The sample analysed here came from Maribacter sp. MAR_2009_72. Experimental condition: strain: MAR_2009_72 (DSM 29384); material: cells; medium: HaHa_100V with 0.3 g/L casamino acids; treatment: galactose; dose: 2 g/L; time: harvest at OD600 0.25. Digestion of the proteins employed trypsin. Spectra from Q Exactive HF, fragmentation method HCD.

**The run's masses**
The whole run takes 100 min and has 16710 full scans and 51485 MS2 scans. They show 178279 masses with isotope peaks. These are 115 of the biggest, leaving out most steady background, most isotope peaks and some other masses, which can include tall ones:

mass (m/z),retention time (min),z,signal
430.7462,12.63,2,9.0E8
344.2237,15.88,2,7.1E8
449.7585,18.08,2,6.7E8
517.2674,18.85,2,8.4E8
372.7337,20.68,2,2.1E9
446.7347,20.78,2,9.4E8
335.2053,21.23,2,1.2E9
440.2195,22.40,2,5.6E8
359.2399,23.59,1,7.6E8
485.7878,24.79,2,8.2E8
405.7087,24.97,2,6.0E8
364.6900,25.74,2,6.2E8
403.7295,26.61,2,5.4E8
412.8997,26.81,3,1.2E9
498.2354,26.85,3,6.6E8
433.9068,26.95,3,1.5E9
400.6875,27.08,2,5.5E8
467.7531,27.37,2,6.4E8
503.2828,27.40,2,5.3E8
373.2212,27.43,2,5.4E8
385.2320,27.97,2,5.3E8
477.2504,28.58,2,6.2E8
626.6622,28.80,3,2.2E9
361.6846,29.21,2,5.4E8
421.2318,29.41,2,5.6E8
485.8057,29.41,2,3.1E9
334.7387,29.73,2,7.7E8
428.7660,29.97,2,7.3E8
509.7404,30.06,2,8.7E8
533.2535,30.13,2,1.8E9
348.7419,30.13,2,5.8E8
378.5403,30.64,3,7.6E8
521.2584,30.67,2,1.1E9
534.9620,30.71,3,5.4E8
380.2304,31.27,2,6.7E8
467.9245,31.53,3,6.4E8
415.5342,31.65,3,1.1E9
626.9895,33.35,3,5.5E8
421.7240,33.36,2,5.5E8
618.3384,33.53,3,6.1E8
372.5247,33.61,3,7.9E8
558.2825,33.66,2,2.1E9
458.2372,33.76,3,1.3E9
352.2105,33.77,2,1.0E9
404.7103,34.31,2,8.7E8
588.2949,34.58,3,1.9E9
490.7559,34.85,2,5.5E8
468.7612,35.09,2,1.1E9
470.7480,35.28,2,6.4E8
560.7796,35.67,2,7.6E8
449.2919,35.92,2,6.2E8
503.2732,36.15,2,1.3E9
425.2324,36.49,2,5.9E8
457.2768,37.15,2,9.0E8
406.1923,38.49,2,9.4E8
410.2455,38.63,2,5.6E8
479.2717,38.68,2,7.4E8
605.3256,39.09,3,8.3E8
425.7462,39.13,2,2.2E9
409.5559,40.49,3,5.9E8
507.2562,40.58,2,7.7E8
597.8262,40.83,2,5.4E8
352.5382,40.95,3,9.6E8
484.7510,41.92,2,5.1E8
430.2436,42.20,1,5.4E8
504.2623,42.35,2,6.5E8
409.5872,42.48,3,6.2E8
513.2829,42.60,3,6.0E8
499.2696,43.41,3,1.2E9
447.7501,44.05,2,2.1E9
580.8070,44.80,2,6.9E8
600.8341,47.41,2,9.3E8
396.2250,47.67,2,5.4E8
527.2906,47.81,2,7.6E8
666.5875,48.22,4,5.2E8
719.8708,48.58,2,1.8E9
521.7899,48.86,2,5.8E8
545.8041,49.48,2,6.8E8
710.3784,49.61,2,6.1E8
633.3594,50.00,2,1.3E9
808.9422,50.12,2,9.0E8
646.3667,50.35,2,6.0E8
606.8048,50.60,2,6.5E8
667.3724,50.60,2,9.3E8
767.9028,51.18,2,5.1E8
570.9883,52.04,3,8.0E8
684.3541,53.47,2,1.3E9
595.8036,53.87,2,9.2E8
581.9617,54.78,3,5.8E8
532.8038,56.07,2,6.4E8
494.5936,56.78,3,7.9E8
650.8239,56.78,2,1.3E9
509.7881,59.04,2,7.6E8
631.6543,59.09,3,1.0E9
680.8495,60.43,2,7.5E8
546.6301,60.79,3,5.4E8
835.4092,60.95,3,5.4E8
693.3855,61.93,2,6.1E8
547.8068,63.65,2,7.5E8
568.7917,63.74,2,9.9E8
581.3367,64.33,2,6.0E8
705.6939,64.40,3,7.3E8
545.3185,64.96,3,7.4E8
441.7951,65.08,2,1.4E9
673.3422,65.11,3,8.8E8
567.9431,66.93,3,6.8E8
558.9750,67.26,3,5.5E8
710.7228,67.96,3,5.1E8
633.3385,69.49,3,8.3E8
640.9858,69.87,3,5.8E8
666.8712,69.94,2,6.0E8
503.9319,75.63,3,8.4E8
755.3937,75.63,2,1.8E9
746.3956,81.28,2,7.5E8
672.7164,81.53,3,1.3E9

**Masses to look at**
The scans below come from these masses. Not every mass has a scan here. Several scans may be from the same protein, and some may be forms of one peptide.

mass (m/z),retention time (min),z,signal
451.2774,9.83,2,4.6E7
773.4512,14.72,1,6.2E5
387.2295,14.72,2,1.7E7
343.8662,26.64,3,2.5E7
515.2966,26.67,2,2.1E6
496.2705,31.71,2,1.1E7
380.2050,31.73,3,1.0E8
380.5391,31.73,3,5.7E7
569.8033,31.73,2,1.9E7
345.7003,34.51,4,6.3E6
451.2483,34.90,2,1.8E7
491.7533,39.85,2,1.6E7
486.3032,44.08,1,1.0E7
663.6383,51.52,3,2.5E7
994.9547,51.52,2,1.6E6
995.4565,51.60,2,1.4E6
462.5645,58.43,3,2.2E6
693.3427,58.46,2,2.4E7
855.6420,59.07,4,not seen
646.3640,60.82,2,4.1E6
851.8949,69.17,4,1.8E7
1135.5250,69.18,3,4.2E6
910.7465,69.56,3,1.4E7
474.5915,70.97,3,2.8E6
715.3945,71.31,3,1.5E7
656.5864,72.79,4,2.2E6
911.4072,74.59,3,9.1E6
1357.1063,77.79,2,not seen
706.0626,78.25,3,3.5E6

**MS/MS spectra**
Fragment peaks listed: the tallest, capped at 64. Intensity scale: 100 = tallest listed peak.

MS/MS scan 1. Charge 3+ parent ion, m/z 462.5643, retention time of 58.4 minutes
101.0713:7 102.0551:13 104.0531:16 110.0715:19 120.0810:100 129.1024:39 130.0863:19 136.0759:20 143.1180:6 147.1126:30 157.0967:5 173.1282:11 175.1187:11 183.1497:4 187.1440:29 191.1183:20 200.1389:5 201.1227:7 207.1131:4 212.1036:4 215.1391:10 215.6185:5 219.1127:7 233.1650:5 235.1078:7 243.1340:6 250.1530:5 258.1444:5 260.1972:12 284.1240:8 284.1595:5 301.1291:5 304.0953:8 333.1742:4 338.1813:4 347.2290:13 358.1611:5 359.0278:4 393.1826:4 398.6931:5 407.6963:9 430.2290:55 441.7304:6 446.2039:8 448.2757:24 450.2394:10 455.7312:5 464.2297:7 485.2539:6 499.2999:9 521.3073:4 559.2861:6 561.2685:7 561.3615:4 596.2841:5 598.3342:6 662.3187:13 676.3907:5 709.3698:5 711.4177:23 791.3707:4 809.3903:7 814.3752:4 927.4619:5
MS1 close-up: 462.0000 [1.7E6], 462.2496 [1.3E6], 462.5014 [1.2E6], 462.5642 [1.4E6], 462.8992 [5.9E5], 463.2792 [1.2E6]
Matched peaks: 147.1126 y1 +K | 333.1742 y3 +GE | 430.2290 y4 +P | 215.6185 y4++ | 561.2685 y5 +M | 662.3187 y6 +T | 809.3903 y7 +F | 393.1826 b4 | 129.1024 y1-H2O | 130.0863 y1-NH3 | 258.1444 y2-H2O | 791.3707 y7-H2O | 212.1036 b3-H2O | 446.2039 b5-H2O | 559.2861 b6-H2O | 101.0713 a2 | 207.1131 internal YA-CO | 235.1078 internal YA | 284.1240 internal PGE | 102.0551 E immonium | 104.0531 M immonium | 120.0810 F immonium | 136.0759 Y immonium
Peptide: AGTYALFTMPGEK, 0.99

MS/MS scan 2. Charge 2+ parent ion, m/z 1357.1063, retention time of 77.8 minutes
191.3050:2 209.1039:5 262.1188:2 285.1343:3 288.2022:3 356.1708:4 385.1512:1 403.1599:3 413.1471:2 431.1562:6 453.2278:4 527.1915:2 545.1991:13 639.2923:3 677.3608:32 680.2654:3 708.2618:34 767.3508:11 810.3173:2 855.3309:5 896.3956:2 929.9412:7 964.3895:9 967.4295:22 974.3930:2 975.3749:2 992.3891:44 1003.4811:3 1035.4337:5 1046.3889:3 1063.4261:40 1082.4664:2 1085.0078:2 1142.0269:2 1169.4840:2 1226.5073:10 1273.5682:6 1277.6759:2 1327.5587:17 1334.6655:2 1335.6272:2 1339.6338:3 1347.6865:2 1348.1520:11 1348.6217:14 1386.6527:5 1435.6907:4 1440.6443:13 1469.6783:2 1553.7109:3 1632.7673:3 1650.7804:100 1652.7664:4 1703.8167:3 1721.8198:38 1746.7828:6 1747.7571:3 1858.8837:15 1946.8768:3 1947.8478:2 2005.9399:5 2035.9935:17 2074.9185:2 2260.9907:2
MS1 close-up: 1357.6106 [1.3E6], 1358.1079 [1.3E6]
Matched peaks: 453.2278 y3 +MFR | 639.2923 y5 +GE | 767.3508 y7 +GA | 896.3956 y8 +E | 967.4295 y9 +A | 1082.4664 y10 +D | 1169.4840 y11 +S | 1226.5073 y12 +G | 1327.5587 y13 +T | 1440.6443 y14 +I | 1553.7109 y15 +I | 1650.7804 y16 +P | 1721.8198 y17 +A | 1858.8837 y18 +H | 929.9412 y18++ | 2005.9399 y19 +F | 1003.4811 y19++ | 1085.0078 y20++ +Y | 1142.0269 y21++ +N | 431.1562 b4 | 545.1991 b5 +N | 708.2618 b6 +Y | 855.3309 b7 +F | 992.3891 b8 +H | 1063.4261 b9 +A | 1273.5682 b11 +PI | 1386.6527 b12 +I | 1746.7828 b16 | 2074.9185 b20 | 2260.9907 b22 +GE | 1632.7673 y16-H2O | 1703.8167 y17-H2O | 413.1471 b4-H2O | 527.1915 b5-H2O | 1469.6783 b13-H2O | 403.1599 a4 | 680.2654 a6 | 964.3895 a8 | 1035.4337 a9 | 209.1039 internal HA | 262.1188 internal FN | 285.1343 internal FH | 356.1708 internal FHA
Peptide: EN(-nh3)GFNYFHAPIITGSDAEGAGEMFR, 0.70 or something else, 0.30

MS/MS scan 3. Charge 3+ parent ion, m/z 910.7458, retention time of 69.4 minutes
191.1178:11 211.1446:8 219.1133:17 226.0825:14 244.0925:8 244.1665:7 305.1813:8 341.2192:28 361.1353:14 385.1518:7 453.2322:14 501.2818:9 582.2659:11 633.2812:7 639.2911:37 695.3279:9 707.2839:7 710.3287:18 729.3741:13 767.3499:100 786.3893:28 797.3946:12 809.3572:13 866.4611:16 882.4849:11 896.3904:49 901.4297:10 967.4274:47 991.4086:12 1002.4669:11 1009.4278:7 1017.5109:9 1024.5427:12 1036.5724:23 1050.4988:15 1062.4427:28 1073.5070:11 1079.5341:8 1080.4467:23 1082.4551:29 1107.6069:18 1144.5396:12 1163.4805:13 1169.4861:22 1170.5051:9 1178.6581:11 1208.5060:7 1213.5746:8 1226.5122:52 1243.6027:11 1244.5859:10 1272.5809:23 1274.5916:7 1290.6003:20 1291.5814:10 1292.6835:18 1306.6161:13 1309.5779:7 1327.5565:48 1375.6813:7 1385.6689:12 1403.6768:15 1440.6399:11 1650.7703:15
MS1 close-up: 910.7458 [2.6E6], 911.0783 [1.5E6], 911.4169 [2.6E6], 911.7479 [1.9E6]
Matched peaks: 453.2322 y3 +MFR | 582.2659 y4 +E | 639.2911 y5 +G | 710.3287 y6 +A | 767.3499 y7 +G | 896.3904 y8 +E | 967.4274 y9 +A | 1082.4551 y10 +D | 1169.4861 y11 +S | 1226.5122 y12 +G | 1327.5565 y13 +T | 1440.6399 y14 +I | 1650.7703 y16 +PI | 244.0925 b2 +EN | 1080.4467 b9 | 1290.6003 b11 +PI | 1403.6768 b12 +I | 1208.5060 y12-H2O | 226.0825 b2-H2O | 707.2839 b6-H2O | 991.4086 b8-H2O | 1062.4427 b9-H2O | 1272.5809 b11-H2O | 1385.6689 b12-H2O | 1375.6813 a12 | 211.1446 internal PI | 361.1353 internal TGSD
Peptide: ENGFNYFHAPIITGSDAEGAGEMFR, 0.99
Probably mixed in: NMVTGAAQM(ox)DGAILVVAATDGPMPQTR (3+), giving 729.3741 y6 | 786.3893 y7 | 1002.4669 y9 | 1073.5070 y10 | 1144.5396 y11 | 1163.4805 b12 | 1243.6027 y12

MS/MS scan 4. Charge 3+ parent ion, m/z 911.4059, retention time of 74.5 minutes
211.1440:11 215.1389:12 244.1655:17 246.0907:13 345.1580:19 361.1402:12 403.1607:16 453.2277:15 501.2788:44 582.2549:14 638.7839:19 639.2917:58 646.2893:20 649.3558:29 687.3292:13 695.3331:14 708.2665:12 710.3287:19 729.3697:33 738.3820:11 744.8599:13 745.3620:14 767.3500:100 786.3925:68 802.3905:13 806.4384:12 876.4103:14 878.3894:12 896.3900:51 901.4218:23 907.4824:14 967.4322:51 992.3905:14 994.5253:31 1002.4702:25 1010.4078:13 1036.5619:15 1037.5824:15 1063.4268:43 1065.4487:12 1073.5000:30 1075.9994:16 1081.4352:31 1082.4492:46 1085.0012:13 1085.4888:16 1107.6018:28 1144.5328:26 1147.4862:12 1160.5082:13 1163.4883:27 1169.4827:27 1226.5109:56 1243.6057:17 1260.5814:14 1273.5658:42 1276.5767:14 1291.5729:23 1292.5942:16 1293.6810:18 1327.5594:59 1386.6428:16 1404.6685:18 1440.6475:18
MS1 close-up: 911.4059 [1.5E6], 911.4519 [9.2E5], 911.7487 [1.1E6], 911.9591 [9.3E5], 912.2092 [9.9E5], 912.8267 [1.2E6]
Matched peaks: 453.2277 y3 +MFR | 639.2917 y5 +GE | 710.3287 y6 +A | 767.3500 y7 +G | 896.3900 y8 +E | 967.4322 y9 +A | 1082.4492 y10 +D | 1169.4827 y11 +S | 1226.5109 y12 +G | 1327.5594 y13 +T | 1440.6475 y14 +I | 1085.0012 y20++ | 1010.4078 b8 | 1081.4352 b9 +A | 1291.5729 b11 +PI | 646.2893 b11++ | 1404.6685 b12 +I | 878.3894 y8-H2O | 1075.9994 y20-H2O++ | 1292.5942 y24-H2O++ | 708.2665 b6-H2O | 992.3905 b8-H2O | 1063.4268 b9-H2O | 1273.5658 b11-H2O | 1386.6428 b12-H2O | 211.1440 internal PI | 215.1389 internal IT
Peptide: EN(deam)GFNYFHAPIITGSDAEGAGEMFR selected as M+1, 0.80 or ENGFN(deam)YFHAPIITGSDAEGAGEMFR selected as M+1, 0.10

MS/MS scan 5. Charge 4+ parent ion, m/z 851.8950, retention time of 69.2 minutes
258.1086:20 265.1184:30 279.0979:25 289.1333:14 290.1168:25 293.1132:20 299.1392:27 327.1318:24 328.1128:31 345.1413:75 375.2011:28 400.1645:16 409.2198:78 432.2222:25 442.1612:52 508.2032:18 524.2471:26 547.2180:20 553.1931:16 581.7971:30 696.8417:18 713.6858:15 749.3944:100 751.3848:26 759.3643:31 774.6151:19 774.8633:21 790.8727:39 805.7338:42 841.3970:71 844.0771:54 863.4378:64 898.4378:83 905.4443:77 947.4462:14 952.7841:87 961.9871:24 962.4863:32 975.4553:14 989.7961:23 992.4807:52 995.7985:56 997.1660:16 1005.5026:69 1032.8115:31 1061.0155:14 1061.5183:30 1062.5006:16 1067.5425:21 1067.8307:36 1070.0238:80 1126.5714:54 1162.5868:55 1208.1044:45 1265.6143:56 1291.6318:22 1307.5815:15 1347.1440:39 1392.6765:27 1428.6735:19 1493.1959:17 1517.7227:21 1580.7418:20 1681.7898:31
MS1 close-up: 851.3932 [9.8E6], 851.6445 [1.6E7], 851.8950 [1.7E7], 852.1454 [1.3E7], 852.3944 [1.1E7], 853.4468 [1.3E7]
Matched peaks: 409.2198 y3 +YAR | 524.2471 y4 +D | 749.3944 y6 +PK | 375.2011 y6++ | 863.4378 y7 +N | 432.2222 y7++ | 992.4807 y8 +E | 1162.5868 y10 +GL | 581.7971 y10++ | 1291.6318 y11 +E | 1392.6765 y12 +T | 696.8417 y12++ | 1580.7418 y14 +GM | 790.8727 y14++ | 1681.7898 y15 +T | 841.3970 y15++ | 905.4443 y16++ +K | 961.9871 y17++ +L | 1005.5026 y18++ +S | 1070.0238 y19++ +E | 713.6858 y19+++ | 1126.5714 y20++ +L | 751.3848 y20+++ | 1208.1044 y21++ +Y | 805.7338 y21+++ | 1265.6143 y22++ +D | 844.0771 y22+++ | 1347.1440 y23++ +Y | 898.4378 y23+++ | 1428.6735 y24++ +Y | 952.7841 y24+++ | 1493.1959 y25++ +E | 995.7985 y25+++ | 290.1168 b3 +AMS | 547.2180 b5 +QE | 975.4553 y8-NH3 | 1061.0155 y19-H2O++ | 1061.5183 y19-NH3++ | 400.1645 b4-H2O | 258.1086 internal QE | 265.1184 internal EY-CO | 279.0979 internal YD | 293.1132 internal EY | 299.1392 internal YY-CO | 327.1318 internal YY | 345.1413 internal SQE | 442.1612 internal YYD | 508.2032 internal SQEY | 962.4863 y17++ M+1
Peptide: AMSQEYYDYLESLKTGMTEGLENPKDYAR selected as M+2, 0.99

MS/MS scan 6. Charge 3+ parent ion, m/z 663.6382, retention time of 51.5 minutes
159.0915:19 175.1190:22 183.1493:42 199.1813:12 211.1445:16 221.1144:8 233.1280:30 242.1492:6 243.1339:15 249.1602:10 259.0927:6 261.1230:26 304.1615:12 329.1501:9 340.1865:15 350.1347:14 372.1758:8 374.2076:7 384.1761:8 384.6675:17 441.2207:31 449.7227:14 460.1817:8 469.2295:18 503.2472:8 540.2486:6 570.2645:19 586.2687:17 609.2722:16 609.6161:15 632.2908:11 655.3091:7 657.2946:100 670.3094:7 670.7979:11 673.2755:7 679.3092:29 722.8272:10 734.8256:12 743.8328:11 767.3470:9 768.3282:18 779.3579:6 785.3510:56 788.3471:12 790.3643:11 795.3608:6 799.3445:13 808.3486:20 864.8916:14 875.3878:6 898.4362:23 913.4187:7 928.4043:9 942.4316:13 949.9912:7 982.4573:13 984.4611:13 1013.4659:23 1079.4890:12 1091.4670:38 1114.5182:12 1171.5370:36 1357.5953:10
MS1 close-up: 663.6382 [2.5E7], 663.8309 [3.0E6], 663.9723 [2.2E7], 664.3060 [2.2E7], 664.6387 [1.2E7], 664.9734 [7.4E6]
Matched peaks: 175.1190 y1 +R | 304.1615 y2 +E | 441.2207 y3 +H | 221.1144 y3++ | 570.2645 y4 +E | 657.2946 y5 +S | 329.1501 y5++ | 785.3510 y6 +Q | 898.4362 y7 +L | 449.7227 y7++ | 1013.4659 y8 +D | 1114.5182 y9 +T | 1171.5370 y10 +G | 586.2687 y10++ | 1357.5953 y11 +W | 679.3092 y11++ | 743.8328 y12++ +E | 808.3486 y13++ +E | 864.8916 y14++ +I | 913.4187 y15++ +P | 261.1230 b2 +YP | 374.2076 b3 +I | 503.2472 b4 +E | 632.2908 b5 +E | 875.3878 b7 +WG | 1091.4670 b9 +TD | 767.3470 y6-H2O | 768.3282 y6-NH3 | 384.1761 y6-H2O++ | 384.6675 y6-NH3++ | 670.3094 y11-H2O++ | 670.7979 y11-NH3++ | 734.8256 y12-H2O++ | 799.3445 y13-H2O++ | 233.1280 a2 | 183.1493 internal PI-CO | 211.1445 internal PI | 242.1492 internal LQ | 243.1339 internal IE | 259.0927 internal EE | 340.1865 internal PIE | 372.1758 internal IEE | 460.1817 internal WGTD | 469.2295 internal PIEE | 655.3091 internal PIEEW | 159.0915 W immonium
Peptide: YPIEEWGTDLQSEHER, 0.99

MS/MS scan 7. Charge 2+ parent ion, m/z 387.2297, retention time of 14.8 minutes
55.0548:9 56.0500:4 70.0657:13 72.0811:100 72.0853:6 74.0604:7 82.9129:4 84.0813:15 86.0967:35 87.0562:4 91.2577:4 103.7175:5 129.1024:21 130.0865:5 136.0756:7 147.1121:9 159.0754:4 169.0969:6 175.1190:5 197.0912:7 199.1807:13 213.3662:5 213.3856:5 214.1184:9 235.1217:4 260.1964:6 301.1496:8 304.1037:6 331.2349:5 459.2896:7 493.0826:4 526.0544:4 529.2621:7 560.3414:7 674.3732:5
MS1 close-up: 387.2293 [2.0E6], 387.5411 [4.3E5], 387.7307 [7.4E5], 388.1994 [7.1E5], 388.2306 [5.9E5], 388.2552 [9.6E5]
Matched peaks: 147.1121 y1 +K | 260.1964 y2 +L | 331.2349 y3 +A | 459.2896 y5 +GA | 560.3414 y6 +T | 674.3732 y7 +N | 214.1184 b2 +VN | 129.1024 y1-H2O | 130.0865 y1-NH3 | 197.0912 b2-NH3 | 159.0754 internal TG | 301.1496 internal TGAA | 72.0811 V immonium | 74.0604 T immonium | 84.0813 K-NH3 immonium | 86.0967 L/I immonium | 87.0562 N immonium
Peptide: VNTGAALK, 0.99

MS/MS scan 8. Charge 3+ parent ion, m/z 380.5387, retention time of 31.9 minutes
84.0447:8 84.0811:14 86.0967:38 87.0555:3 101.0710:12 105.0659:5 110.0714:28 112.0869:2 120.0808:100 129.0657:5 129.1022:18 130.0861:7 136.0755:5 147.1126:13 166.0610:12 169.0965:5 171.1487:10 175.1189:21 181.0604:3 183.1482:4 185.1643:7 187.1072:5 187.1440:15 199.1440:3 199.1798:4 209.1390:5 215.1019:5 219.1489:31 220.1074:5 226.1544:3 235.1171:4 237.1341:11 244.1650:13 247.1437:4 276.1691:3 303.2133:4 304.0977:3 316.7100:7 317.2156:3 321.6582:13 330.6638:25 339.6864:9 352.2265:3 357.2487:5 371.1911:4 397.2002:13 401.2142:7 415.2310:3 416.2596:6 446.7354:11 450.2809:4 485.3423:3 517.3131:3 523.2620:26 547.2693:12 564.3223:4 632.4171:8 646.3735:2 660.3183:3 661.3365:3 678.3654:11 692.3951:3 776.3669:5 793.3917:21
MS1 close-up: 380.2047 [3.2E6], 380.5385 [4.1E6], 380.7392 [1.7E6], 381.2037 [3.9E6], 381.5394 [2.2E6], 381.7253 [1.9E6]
Matched peaks: 175.1189 y1 +R | 303.2133 y2 +K | 450.2809 y3 +F | 564.3223 y4 +N | 678.3654 y5 +N | 339.6864 y5++ | 793.3917 y6 +D | 397.2002 y6++ | 446.7354 y7++ +V | 247.1437 b2 +FV | 661.3365 y5-NH3 | 776.3669 y6-NH3 | 219.1489 a2 | 84.0811 K-NH3 immonium | 87.0555 N immonium | 112.0869 R-NH3 immonium | 120.0808 F immonium
Peptide: FVVDNNFKR selected as M+1, 0.99

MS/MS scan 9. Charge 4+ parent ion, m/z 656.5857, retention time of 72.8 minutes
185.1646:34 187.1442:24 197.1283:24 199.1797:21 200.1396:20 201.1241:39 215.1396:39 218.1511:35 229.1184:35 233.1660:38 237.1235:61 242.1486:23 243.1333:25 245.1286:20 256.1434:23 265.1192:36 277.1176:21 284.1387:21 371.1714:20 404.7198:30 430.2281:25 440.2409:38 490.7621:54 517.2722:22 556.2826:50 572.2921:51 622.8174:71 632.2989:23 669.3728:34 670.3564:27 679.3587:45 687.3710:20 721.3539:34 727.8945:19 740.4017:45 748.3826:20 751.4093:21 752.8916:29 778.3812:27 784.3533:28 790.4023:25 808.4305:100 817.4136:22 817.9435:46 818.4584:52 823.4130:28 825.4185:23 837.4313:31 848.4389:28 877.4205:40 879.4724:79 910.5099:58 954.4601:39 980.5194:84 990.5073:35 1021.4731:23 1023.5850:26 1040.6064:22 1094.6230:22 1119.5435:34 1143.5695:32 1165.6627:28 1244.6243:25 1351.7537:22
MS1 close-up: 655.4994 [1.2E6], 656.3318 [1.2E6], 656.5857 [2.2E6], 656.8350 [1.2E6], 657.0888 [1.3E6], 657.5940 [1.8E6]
Matched peaks: 751.4093 y6 | 808.4305 y7 +G | 404.7198 y7++ | 879.4724 y8 +A | 440.2409 y8++ | 980.5194 y9 +T | 490.7621 y9++ | 1143.5695 y10 +Y | 572.2921 y10++ | 1244.6243 y11 +T | 622.8174 y11++ | 679.3587 y12++ +L | 752.8916 y13++ +F | 817.4136 y14++ +E | 748.3826 b6 | 877.4205 b7 +E | 990.5073 b8 +L | 1119.5435 b9 +E | 670.3564 y12-H2O++ | 1021.4731 b18-NH3++
Peptide: VKEYLDELEFLTYTAGGEVYKR, 0.99

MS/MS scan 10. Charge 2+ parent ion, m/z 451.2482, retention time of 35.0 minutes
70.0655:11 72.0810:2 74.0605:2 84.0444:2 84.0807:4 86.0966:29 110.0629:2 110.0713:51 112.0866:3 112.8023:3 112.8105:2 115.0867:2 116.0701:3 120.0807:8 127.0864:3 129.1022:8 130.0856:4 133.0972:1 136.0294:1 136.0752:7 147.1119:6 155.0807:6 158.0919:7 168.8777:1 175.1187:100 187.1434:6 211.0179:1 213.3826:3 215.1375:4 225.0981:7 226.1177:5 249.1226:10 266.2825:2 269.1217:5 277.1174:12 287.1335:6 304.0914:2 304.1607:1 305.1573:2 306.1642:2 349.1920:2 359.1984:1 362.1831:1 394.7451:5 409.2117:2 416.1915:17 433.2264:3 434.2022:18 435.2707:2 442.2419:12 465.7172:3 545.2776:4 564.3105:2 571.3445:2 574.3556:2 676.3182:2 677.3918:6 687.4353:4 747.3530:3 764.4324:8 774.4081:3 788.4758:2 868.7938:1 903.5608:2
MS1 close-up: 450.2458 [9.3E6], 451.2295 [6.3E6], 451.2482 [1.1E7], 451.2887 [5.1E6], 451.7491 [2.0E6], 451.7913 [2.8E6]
Matched peaks: 175.1187 y1 +R | 435.2707 y3 +FL | 564.3105 y4 +E | 677.3918 y5 +L | 764.4324 y6 +S | 225.0981 b2 +HS | 158.0919 y1-NH3 | 442.2419 precursor-H2O++ | 249.1226 internal EF-CO | 277.1174 internal EF | 84.0444 E-H2O immonium | 86.0966 L/I immonium | 110.0713 H immonium | 112.0866 R-NH3 immonium | 120.0807 F immonium
Peptide: HSLEFLR, 0.98

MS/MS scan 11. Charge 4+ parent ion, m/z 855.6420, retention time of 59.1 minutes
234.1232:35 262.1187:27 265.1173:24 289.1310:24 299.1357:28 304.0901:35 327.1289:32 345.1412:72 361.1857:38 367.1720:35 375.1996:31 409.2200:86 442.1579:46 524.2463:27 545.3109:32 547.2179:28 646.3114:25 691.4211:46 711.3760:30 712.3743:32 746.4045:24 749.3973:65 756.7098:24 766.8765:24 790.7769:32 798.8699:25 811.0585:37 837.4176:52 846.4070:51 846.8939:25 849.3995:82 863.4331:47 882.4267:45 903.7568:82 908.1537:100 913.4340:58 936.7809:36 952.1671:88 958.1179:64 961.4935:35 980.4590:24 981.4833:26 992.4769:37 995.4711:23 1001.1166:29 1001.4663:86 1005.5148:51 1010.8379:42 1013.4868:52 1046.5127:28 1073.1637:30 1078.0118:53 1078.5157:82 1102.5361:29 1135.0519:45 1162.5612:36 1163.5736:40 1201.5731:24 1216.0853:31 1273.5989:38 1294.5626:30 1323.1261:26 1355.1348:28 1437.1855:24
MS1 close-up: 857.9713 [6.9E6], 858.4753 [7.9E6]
Matched peaks: 409.2200 y3 +YAR | 524.2463 y4 +D | 749.3973 y6 +PK | 375.1996 y6++ | 863.4331 y7 +N | 992.4769 y8 +E | 646.3114 y11++ +EGL | 798.8699 y14++ +GM(ox)T | 849.3995 y15++ +T | 913.4340 y16++ +K | 1013.4868 y18++ +SL | 1078.0118 y19++ +E | 756.7098 y20+++ +L | 1216.0853 y21++ +Y | 811.0585 y21+++ | 1273.5989 y22++ +D | 1355.1348 y23++ +Y | 903.7568 y23+++ | 958.1179 y24+++ +Y | 1001.1166 y25+++ +E | 547.2179 b5 | 846.4070 y7-NH3 | 262.1187 a3 | 327.1289 internal SQE-H2O | 345.1412 internal SQE | 442.1579 internal YYD | 1078.5157 y19++ M+1
Peptide: AMSQEYYDYLESLKTGM(ox)TEGLENPKDYAR selected as M+1, 0.99

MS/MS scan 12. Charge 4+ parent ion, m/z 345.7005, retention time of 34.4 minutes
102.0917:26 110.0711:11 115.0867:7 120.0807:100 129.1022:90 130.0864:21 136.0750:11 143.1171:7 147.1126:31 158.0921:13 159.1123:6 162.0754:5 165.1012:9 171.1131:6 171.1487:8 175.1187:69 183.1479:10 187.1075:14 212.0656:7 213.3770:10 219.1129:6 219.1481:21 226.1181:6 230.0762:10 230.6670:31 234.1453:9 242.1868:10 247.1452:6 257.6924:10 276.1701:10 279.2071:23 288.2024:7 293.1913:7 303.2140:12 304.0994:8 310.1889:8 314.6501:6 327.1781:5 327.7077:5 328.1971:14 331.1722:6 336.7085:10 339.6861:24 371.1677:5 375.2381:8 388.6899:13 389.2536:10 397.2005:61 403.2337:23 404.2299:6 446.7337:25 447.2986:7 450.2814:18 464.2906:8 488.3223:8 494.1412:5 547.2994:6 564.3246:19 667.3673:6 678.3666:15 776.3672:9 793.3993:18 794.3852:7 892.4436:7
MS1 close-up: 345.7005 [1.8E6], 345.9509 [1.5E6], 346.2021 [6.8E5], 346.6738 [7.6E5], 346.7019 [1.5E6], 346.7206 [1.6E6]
Matched peaks: 175.1187 y1 +R | 303.2140 y2 +K | 450.2814 y3 +F | 564.3246 y4 +N | 678.3666 y5 +N | 339.6861 y5++ | 793.3993 y6 +D | 397.2005 y6++ | 446.7337 y7++ +V | 242.1868 b2 +LK | 389.2536 b3 +F | 488.3223 b4 +V | 158.0921 y1-NH3 | 547.2994 y4-NH3 | 331.1722 y5-NH3++ | 776.3672 y6-NH3 | 388.6899 y6-NH3++ | 219.1481 internal FV-CO | 230.0762 internal DN | 247.1452 internal FV | 276.1701 internal KF | 375.2381 internal KFV | 120.0807 F immonium
Peptide: LKFVVDNNFKR, 0.99

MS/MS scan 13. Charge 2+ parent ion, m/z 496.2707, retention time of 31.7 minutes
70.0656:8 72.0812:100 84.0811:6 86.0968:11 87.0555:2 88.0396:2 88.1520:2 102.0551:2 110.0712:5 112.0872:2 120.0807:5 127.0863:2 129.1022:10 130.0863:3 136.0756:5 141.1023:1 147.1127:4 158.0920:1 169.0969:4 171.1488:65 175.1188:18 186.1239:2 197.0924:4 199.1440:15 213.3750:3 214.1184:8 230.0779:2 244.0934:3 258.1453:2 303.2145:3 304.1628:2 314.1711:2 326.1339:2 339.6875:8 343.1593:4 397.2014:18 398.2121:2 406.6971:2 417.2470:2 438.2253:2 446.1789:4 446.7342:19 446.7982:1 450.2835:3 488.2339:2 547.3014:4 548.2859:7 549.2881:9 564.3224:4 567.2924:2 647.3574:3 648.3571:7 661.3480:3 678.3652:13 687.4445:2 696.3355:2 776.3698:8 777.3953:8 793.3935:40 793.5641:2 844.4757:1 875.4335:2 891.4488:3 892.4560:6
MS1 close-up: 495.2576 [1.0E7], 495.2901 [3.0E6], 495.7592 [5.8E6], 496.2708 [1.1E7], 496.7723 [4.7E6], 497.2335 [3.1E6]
Relative to scan 12, the neutral mass is about 388.25 Da lighter. Recurring here: that scan's y2, y3, y4, y5, y5++, y6, y6++ and y7++.
Matched peaks: 175.1188 y1 +R | 303.2145 y2 +K | 450.2835 y3 +F | 564.3224 y4 +N | 678.3652 y5 +N | 339.6875 y5++ | 793.3935 y6 +D | 397.2014 y6++ | 892.4560 y7 +V | 446.7342 y7++ | 199.1440 b2 +VV | 314.1711 b3 +D | 158.0920 y1-NH3 | 547.3014 y4-NH3 | 661.3480 y5-NH3 | 776.3698 y6-NH3 | 875.4335 y7-NH3 | 438.2253 y7-NH3++ | 171.1488 a2 | 230.0779 internal DN | 72.0812 V immonium | 84.0811 K-NH3 immonium | 87.0555 N immonium | 88.0396 D immonium | 112.0872 R-NH3 immonium | 120.0807 F immonium
Peptide: VVDNNFKR, 0.99

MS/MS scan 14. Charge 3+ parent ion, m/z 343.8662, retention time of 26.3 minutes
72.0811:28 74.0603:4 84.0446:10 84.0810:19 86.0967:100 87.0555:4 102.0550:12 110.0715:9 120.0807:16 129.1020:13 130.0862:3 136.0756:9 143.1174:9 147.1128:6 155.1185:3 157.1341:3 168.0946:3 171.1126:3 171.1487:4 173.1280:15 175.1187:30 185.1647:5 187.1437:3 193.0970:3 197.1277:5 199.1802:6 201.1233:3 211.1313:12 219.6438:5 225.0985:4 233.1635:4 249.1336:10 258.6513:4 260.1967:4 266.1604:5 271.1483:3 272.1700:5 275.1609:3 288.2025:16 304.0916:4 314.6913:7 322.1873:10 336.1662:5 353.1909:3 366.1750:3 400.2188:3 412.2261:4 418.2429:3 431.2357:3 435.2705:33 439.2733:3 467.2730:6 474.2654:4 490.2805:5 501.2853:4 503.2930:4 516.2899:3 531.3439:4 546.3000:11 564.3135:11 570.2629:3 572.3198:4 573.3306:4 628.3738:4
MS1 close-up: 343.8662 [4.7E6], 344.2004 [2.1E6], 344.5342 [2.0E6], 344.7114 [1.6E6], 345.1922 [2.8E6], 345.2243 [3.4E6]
Compared with scan 10, this peptide measures about 128.09 Da heavier. Recurring here: that scan's y1, y3 and y4. Shifted by that mass: that scan's b2 to 353.1909 (b3 here).
Matched peaks: 175.1187 y1 +R | 288.2025 y2 +L | 435.2705 y3 +F | 564.3135 y4 +E | 266.1604 b2 +KH | 353.1909 b3 +S | 418.2429 y3-NH3 | 546.3000 y4-H2O | 249.1336 b2-NH3 | 336.1662 b3-NH3 | 168.0946 b3-H2O++ | 173.1280 internal SL-CO | 201.1233 internal SL | 225.0985 internal HS | 84.0446 E-H2O immonium | 84.0810 K-NH3 immonium | 86.0967 L/I immonium | 102.0550 E immonium | 110.0715 H immonium | 120.0807 F immonium
Peptide: KHSLEFLR, 0.95

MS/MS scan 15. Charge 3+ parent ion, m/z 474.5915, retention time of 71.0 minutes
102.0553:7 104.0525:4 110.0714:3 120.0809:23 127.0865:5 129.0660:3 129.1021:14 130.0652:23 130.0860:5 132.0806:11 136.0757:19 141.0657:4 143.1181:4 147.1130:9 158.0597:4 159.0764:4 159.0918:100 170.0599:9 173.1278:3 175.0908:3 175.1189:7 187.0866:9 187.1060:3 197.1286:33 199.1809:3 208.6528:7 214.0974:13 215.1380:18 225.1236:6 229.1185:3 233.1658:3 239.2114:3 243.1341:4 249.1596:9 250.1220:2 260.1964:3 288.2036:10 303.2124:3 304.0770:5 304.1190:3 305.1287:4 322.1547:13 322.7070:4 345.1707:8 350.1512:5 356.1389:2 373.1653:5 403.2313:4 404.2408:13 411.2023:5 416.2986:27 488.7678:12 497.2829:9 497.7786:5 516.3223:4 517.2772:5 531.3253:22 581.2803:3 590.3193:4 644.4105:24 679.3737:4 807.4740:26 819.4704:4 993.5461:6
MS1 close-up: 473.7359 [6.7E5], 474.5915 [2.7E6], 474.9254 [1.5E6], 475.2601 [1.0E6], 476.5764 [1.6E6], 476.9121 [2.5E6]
Matched peaks: 147.1130 y1 +K | 303.2124 y2 +R | 416.2986 y3 +L | 208.6528 y3++ | 531.3253 y4 +D | 644.4105 y5 +L | 322.7070 y5++ | 807.4740 y6 +Y | 404.2408 y6++ | 993.5461 y7 +W | 497.2829 y7++ | 590.3193 y8++ +W | 243.1341 b2 +EL | 129.1021 y1-H2O | 130.0860 y1-NH3 | 488.7678 y7-NH3++ | 225.1236 b2-H2O | 411.2023 b3-H2O | 102.0553 a1 | 215.1380 a2 | 229.1185 internal LD | 322.1547 internal WY-CO | 345.1707 internal WW-CO | 350.1512 internal WY | 373.1653 internal WW | 136.0757 Y immonium | 159.0918 W immonium
Peptide: ELWWYLDLRK, 0.99

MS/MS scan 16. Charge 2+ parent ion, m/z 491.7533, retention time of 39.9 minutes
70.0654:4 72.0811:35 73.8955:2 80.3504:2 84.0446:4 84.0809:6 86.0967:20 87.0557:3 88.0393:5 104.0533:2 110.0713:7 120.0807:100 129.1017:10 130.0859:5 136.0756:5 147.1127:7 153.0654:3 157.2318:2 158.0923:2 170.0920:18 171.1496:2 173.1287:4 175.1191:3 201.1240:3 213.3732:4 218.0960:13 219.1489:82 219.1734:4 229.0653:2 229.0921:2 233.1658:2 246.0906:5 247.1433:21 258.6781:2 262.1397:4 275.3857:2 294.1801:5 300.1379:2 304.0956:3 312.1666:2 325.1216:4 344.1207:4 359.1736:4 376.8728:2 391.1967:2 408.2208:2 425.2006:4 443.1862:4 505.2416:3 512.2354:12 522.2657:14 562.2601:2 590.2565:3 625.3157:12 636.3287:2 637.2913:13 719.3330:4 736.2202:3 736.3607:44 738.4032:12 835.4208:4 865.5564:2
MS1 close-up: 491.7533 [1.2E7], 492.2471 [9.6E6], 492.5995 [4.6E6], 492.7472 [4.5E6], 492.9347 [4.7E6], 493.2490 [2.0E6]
Matched peaks: 147.1127 y1 +K | 294.1801 y2 +F | 408.2208 y3 +N | 522.2657 y4 +N | 637.2913 y5 +D | 736.3607 y6 +V | 835.4208 y7 +V | 247.1433 b2 +FV | 129.1017 y1-H2O | 130.0859 y1-NH3 | 391.1967 y3-NH3 | 505.2416 y4-NH3 | 719.3330 y6-NH3 | 219.1489 a2 | 229.0921 internal NN | 344.1207 internal DNN | 443.1862 internal VDNN | 72.0811 V immonium | 84.0809 K-NH3 immonium | 87.0557 N immonium | 88.0393 D immonium | 120.0807 F immonium
Peptide: FVVDNNFK, 0.99

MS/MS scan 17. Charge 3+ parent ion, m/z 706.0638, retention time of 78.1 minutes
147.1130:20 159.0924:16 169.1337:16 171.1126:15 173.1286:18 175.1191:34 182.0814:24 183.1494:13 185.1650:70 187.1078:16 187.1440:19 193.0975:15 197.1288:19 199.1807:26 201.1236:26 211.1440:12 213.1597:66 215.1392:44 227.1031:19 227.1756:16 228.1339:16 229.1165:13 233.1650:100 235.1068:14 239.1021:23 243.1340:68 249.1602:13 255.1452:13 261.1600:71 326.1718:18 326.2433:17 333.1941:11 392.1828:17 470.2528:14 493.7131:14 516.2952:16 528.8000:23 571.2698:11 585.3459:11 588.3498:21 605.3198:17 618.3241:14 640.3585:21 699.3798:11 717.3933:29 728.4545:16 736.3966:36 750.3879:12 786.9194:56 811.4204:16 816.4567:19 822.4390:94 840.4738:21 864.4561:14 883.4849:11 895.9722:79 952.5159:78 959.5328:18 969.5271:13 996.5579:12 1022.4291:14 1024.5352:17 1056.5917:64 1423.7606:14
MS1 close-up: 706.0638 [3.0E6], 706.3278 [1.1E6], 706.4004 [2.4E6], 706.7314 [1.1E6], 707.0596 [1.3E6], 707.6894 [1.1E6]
Matched peaks: 175.1191 y1 +R | 516.2952 y4 +PFP | 736.3966 y13++ | 786.9194 y14++ +T | 822.4390 y15++ +A | 895.9722 y16++ +F | 952.5159 y17++ +L | 213.1597 b2 +LV | 326.2433 b3 +L | 255.1452 y2-NH3 | 840.4738 b16-H2O++ | 185.1650 a2
Peptide: LVLFATGMGNIRDVIPFPR, 0.90

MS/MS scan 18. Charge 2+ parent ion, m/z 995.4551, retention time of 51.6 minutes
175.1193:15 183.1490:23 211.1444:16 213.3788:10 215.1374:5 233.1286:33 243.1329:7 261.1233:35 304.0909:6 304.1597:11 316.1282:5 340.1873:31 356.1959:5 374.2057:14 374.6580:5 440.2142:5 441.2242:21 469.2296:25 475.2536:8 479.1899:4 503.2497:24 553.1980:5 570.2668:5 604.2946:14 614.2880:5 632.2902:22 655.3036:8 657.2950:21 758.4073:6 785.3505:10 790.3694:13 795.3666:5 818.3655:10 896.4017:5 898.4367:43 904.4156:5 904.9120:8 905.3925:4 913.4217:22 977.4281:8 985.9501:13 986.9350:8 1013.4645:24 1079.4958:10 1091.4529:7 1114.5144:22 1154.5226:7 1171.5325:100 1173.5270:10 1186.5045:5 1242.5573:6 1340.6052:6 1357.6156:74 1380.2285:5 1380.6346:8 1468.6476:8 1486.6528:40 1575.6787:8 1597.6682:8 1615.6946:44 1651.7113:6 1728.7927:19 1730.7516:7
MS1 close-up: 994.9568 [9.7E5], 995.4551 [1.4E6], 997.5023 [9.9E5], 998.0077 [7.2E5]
Matched peaks: 175.1193 y1 +R | 304.1597 y2 +E | 441.2242 y3 +H | 570.2668 y4 +E | 657.2950 y5 +S | 785.3505 y6 +Q | 898.4367 y7 +L | 1013.4645 y8 +D | 1114.5144 y9 +T | 1171.5325 y10 +G | 1357.6156 y11 +W | 1486.6528 y12 +E | 1615.6946 y13 +E | 1728.7927 y14 +I | 913.4217 y15++ +P | 261.1233 b2 +YP | 374.2057 b3 +I | 503.2497 b4 +E | 632.2902 b5 +E | 818.3655 b6 +W | 1091.4529 b9 +GTD | 1154.5226 y10-NH3 | 1340.6052 y11-NH3 | 1468.6476 y12-H2O | 1597.6682 y13-H2O | 904.4156 y15-H2O++ | 904.9120 y15-NH3++ | 356.1959 b3-H2O | 614.2880 b5-H2O | 233.1286 a2 | 475.2536 a4 | 604.2946 a5 | 985.9501 precursor-H2O++ | 183.1490 internal PI-CO | 211.1444 internal PI | 215.1374 internal IE-CO | 243.1329 internal IE | 316.1282 internal EW | 340.1873 internal PIE | 469.2296 internal PIEE | 655.3036 internal PIEEW
Peptide: YPIEEWGTDLQSEHER selected as M+1, 0.99

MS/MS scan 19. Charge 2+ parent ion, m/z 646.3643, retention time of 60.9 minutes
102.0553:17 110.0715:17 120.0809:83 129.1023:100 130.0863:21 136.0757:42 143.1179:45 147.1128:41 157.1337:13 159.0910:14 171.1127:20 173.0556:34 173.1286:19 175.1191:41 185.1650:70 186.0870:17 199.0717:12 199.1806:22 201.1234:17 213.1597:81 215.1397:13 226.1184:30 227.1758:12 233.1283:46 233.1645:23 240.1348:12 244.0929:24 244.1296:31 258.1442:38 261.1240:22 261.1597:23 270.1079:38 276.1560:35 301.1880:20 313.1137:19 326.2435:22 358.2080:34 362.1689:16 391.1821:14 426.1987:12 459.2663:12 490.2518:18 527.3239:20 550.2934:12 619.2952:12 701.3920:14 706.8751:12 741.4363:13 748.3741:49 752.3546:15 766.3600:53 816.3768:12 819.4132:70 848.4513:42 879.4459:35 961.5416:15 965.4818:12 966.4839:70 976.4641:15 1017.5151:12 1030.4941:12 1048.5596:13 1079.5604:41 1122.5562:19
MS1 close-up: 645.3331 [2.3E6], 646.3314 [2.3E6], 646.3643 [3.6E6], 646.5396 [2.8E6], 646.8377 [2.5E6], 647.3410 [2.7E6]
Compared with scan 17, the neutral mass is about 824.46 Da lighter. The peaks in common include that scan's b2, b3 and y1.
Matched peaks: 175.1191 y1 +R | 459.2663 y4 +GNI | 748.3741 y7 +TGM | 819.4132 y8 +A | 966.4839 y9 +F | 1079.5604 y10 +L | 213.1597 b2 +LV | 326.2435 b3 +L | 185.1650 a2 | 120.0809 F immonium
Peptide: LVLFATGMGNIR, 0.99

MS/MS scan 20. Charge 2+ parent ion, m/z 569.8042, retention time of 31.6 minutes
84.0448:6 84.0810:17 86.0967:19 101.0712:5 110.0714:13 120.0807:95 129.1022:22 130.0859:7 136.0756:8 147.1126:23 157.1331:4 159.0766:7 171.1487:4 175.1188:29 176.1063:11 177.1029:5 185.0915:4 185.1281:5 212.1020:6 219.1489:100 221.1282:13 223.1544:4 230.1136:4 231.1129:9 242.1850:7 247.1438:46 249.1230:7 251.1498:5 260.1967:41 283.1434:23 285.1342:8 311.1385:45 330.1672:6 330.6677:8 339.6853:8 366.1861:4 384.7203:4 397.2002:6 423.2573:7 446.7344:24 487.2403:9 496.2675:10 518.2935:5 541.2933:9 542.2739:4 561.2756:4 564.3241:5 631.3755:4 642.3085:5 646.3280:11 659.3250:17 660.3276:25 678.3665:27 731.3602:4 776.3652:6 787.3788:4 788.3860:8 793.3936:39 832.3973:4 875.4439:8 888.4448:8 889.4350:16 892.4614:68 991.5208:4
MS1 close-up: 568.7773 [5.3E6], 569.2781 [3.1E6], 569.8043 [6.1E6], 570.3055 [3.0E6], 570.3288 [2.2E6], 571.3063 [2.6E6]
Relative to scan 13, the neutral mass is about 147.07 Da heavier. The two peak together, so the shorter may have broken off the longer in the ion source. Recurring here: scan 13's y1, y4, y5, y5++, y6, y6++, y7 and y7++.
Matched peaks: 175.1188 y1 +R | 564.3241 y4 +NFK | 678.3665 y5 +N | 339.6853 y5++ | 793.3936 y6 +D | 397.2002 y6++ | 892.4614 y7 +V | 446.7344 y7++ | 991.5208 y8 +V | 496.2675 y8++ | 247.1438 b2 +FV | 776.3652 y6-NH3 | 219.1489 a2 | 84.0810 K-NH3 immonium | 120.0807 F immonium
Peptide: FVVDNNFKR, 0.99

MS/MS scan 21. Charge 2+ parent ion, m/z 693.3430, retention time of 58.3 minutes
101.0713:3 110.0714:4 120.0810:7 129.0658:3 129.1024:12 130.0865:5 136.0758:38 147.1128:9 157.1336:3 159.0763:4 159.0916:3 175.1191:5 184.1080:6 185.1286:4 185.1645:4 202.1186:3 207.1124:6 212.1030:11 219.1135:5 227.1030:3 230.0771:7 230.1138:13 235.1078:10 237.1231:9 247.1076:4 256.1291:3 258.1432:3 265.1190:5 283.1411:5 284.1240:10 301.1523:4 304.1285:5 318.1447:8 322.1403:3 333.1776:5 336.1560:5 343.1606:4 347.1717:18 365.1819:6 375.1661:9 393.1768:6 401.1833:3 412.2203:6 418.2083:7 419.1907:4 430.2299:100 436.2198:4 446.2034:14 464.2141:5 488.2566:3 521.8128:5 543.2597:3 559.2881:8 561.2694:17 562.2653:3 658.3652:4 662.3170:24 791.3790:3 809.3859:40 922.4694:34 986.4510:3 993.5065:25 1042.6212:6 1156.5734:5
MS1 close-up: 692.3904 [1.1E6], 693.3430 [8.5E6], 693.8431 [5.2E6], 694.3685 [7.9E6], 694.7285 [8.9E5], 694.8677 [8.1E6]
Same neutral mass as scan 1, in a different charge state and at about the same time. Shared peaks include scan 1's b4, y1, y3, y4, y5, y6 and y7.
Matched peaks: 147.1128 y1 +K | 333.1776 y3 +GE | 430.2299 y4 +P | 561.2694 y5 +M | 662.3170 y6 +T | 809.3859 y7 +F | 922.4694 y8 +L | 993.5065 y9 +A | 1156.5734 y10 +Y | 129.0658 b2 +AG | 230.1138 b3 +T | 393.1768 b4 +Y | 464.2141 b5 +A | 129.1024 y1-H2O | 130.0865 y1-NH3 | 258.1432 y2-H2O | 412.2203 y4-H2O | 543.2597 y5-H2O | 791.3790 y7-H2O | 488.2566 y9-H2O++ | 212.1030 b3-H2O | 375.1661 b4-H2O | 446.2034 b5-H2O | 559.2881 b6-H2O | 101.0713 a2 | 202.1186 a3 | 365.1819 a4 | 436.2198 a5 | 157.1336 internal AL-CO | 159.0763 internal GT | 185.1286 internal AL | 207.1124 internal YA-CO | 235.1078 internal YA | 237.1231 internal TY-CO | 247.1076 internal TY-H2O | 265.1190 internal TY | 284.1240 internal PGE | 304.1285 internal GTY-H2O | 318.1447 internal TYA-H2O | 322.1403 internal GTY | 336.1560 internal TYA | 120.0810 F immonium | 136.0758 Y immonium
Peptide: AGTYALFTMPGEK, 0.99

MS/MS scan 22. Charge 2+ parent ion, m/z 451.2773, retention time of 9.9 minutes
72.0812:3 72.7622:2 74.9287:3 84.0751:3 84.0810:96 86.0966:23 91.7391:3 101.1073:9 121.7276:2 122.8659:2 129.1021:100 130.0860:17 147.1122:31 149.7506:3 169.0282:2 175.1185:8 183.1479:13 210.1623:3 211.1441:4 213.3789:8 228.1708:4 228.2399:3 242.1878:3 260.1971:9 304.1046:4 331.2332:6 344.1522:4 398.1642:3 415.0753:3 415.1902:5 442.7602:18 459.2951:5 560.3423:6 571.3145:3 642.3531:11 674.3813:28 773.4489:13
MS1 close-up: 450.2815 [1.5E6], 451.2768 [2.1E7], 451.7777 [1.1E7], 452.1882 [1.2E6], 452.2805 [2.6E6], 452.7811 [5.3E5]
Against scan 7, the neutral mass is about 128.10 Da heavier. Shared peaks include scan 7's y1, y2, y3, y5, y6 and y7.
Matched peaks: 147.1122 y1 +K | 260.1971 y2 +L | 331.2332 y3 +A | 459.2951 y5 +GA | 560.3423 y6 +T | 674.3813 y7 +N | 773.4489 y8 +V | 228.1708 b2 +KV | 571.3145 b6 | 642.3531 b7 +A | 129.1021 y1-H2O | 130.0860 y1-NH3 | 242.1878 y2-H2O | 210.1623 b2-H2O | 211.1441 b2-NH3 | 101.1073 a1 | 442.7602 precursor-NH3++ | 72.0812 V immonium | 84.0810 K-NH3 immonium | 86.0966 L/I immonium
Peptide: KVNTGAALK, 0.99

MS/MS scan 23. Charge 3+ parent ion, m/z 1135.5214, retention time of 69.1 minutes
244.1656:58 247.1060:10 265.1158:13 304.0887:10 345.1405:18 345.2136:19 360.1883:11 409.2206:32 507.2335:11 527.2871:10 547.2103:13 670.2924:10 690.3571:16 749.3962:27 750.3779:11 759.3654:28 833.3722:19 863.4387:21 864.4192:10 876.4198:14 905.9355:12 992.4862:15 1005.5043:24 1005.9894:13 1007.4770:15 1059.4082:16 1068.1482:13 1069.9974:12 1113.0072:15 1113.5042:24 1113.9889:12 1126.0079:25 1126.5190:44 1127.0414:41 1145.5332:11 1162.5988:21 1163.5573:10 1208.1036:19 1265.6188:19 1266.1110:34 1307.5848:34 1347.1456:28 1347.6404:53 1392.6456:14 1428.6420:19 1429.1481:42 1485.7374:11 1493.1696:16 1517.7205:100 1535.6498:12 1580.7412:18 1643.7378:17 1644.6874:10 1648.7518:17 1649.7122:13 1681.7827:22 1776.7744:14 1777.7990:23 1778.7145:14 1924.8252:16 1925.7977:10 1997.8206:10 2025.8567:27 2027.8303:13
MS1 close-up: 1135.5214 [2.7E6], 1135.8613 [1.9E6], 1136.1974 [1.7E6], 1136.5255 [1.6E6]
Matched peaks: 409.2206 y3 +YAR | 749.3962 y6 +PKD | 863.4387 y7 +N | 992.4862 y8 +E | 1162.5988 y10 +GL | 1580.7412 y14 | 1681.7827 y15 +T | 1005.5043 y18++ +SLK | 1208.1036 y21++ +YLE | 1265.6188 y22++ +D | 1347.1456 y23++ +Y | 547.2103 b5 | 345.1405 internal SQE | 1266.1110 y22++ M+1 | 1347.6404 y23++ M+1
Peptide: AMSQEYYDYLESLKTGMTEGLENPKDYAR selected as M+2, 0.90

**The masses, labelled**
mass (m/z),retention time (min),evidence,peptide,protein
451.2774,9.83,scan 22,KVNTGAALK,asnS
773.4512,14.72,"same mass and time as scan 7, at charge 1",VNTGAALK,asnS
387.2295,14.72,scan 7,VNTGAALK,asnS
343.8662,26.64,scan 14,KHSLEFLR,asnS
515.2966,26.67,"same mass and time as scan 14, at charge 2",KHSLEFLR,asnS
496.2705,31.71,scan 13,VVDNNFKR,asnS
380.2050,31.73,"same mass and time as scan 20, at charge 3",FVVDNNFKR,asnS
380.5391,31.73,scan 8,FVVDNNFKR selected as M+1,asnS
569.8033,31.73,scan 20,FVVDNNFKR,asnS
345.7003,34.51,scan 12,LKFVVDNNFKR,asnS
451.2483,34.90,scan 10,HSLEFLR,asnS
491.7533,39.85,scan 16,FVVDNNFK,asnS
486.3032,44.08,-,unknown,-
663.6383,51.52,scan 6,YPIEEWGTDLQSEHER,asnS
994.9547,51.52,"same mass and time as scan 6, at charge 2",YPIEEWGTDLQSEHER,asnS
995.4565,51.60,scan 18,YPIEEWGTDLQSEHER selected as M+1,asnS
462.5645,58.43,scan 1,AGTYALFTMPGEK,-
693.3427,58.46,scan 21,AGTYALFTMPGEK,-
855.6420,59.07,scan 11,AMSQEYYDYLESLKTGM(ox)TEGLENPKDYAR selected as M+1,-
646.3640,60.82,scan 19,LVLFATGMGNIR,asnS
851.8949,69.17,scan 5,AMSQEYYDYLESLKTGMTEGLENPKDYAR selected as M+2,-
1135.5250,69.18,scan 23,AMSQEYYDYLESLKTGMTEGLENPKDYAR selected as M+2,-
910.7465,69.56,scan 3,ENGFNYFHAPIITGSDAEGAGEMFR,asnS
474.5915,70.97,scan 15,ELWWYLDLRK,asnS
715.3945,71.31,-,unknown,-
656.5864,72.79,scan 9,VKEYLDELEFLTYTAGGEVYKR,-
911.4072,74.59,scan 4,EN(deam)GFNYFHAPIITGSDAEGAGEMFR selected as M+1 (uncertain),asnS
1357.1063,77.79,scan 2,EN(-nh3)GFNYFHAPIITGSDAEGAGEMFR (uncertain),"asnS, if the peptide is right"
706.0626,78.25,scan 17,LVLFATGMGNIRDVIPFPR,asnS

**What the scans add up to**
- Scans 3, 4, 6, 7, 8, 10, 12, 13, 14, 15, 16, 17, 18, 19, 20 and 22: 13 peptides of Asparagine--tRNA ligase (asnS, A0ABY0USP5, Maribacter dokdonensis). These scans cover residues 61-69, 108-115, 147-171, 306-316, 339-354, 427-436 and 452-470 of its 477 residues. Scan 2 may belong here too.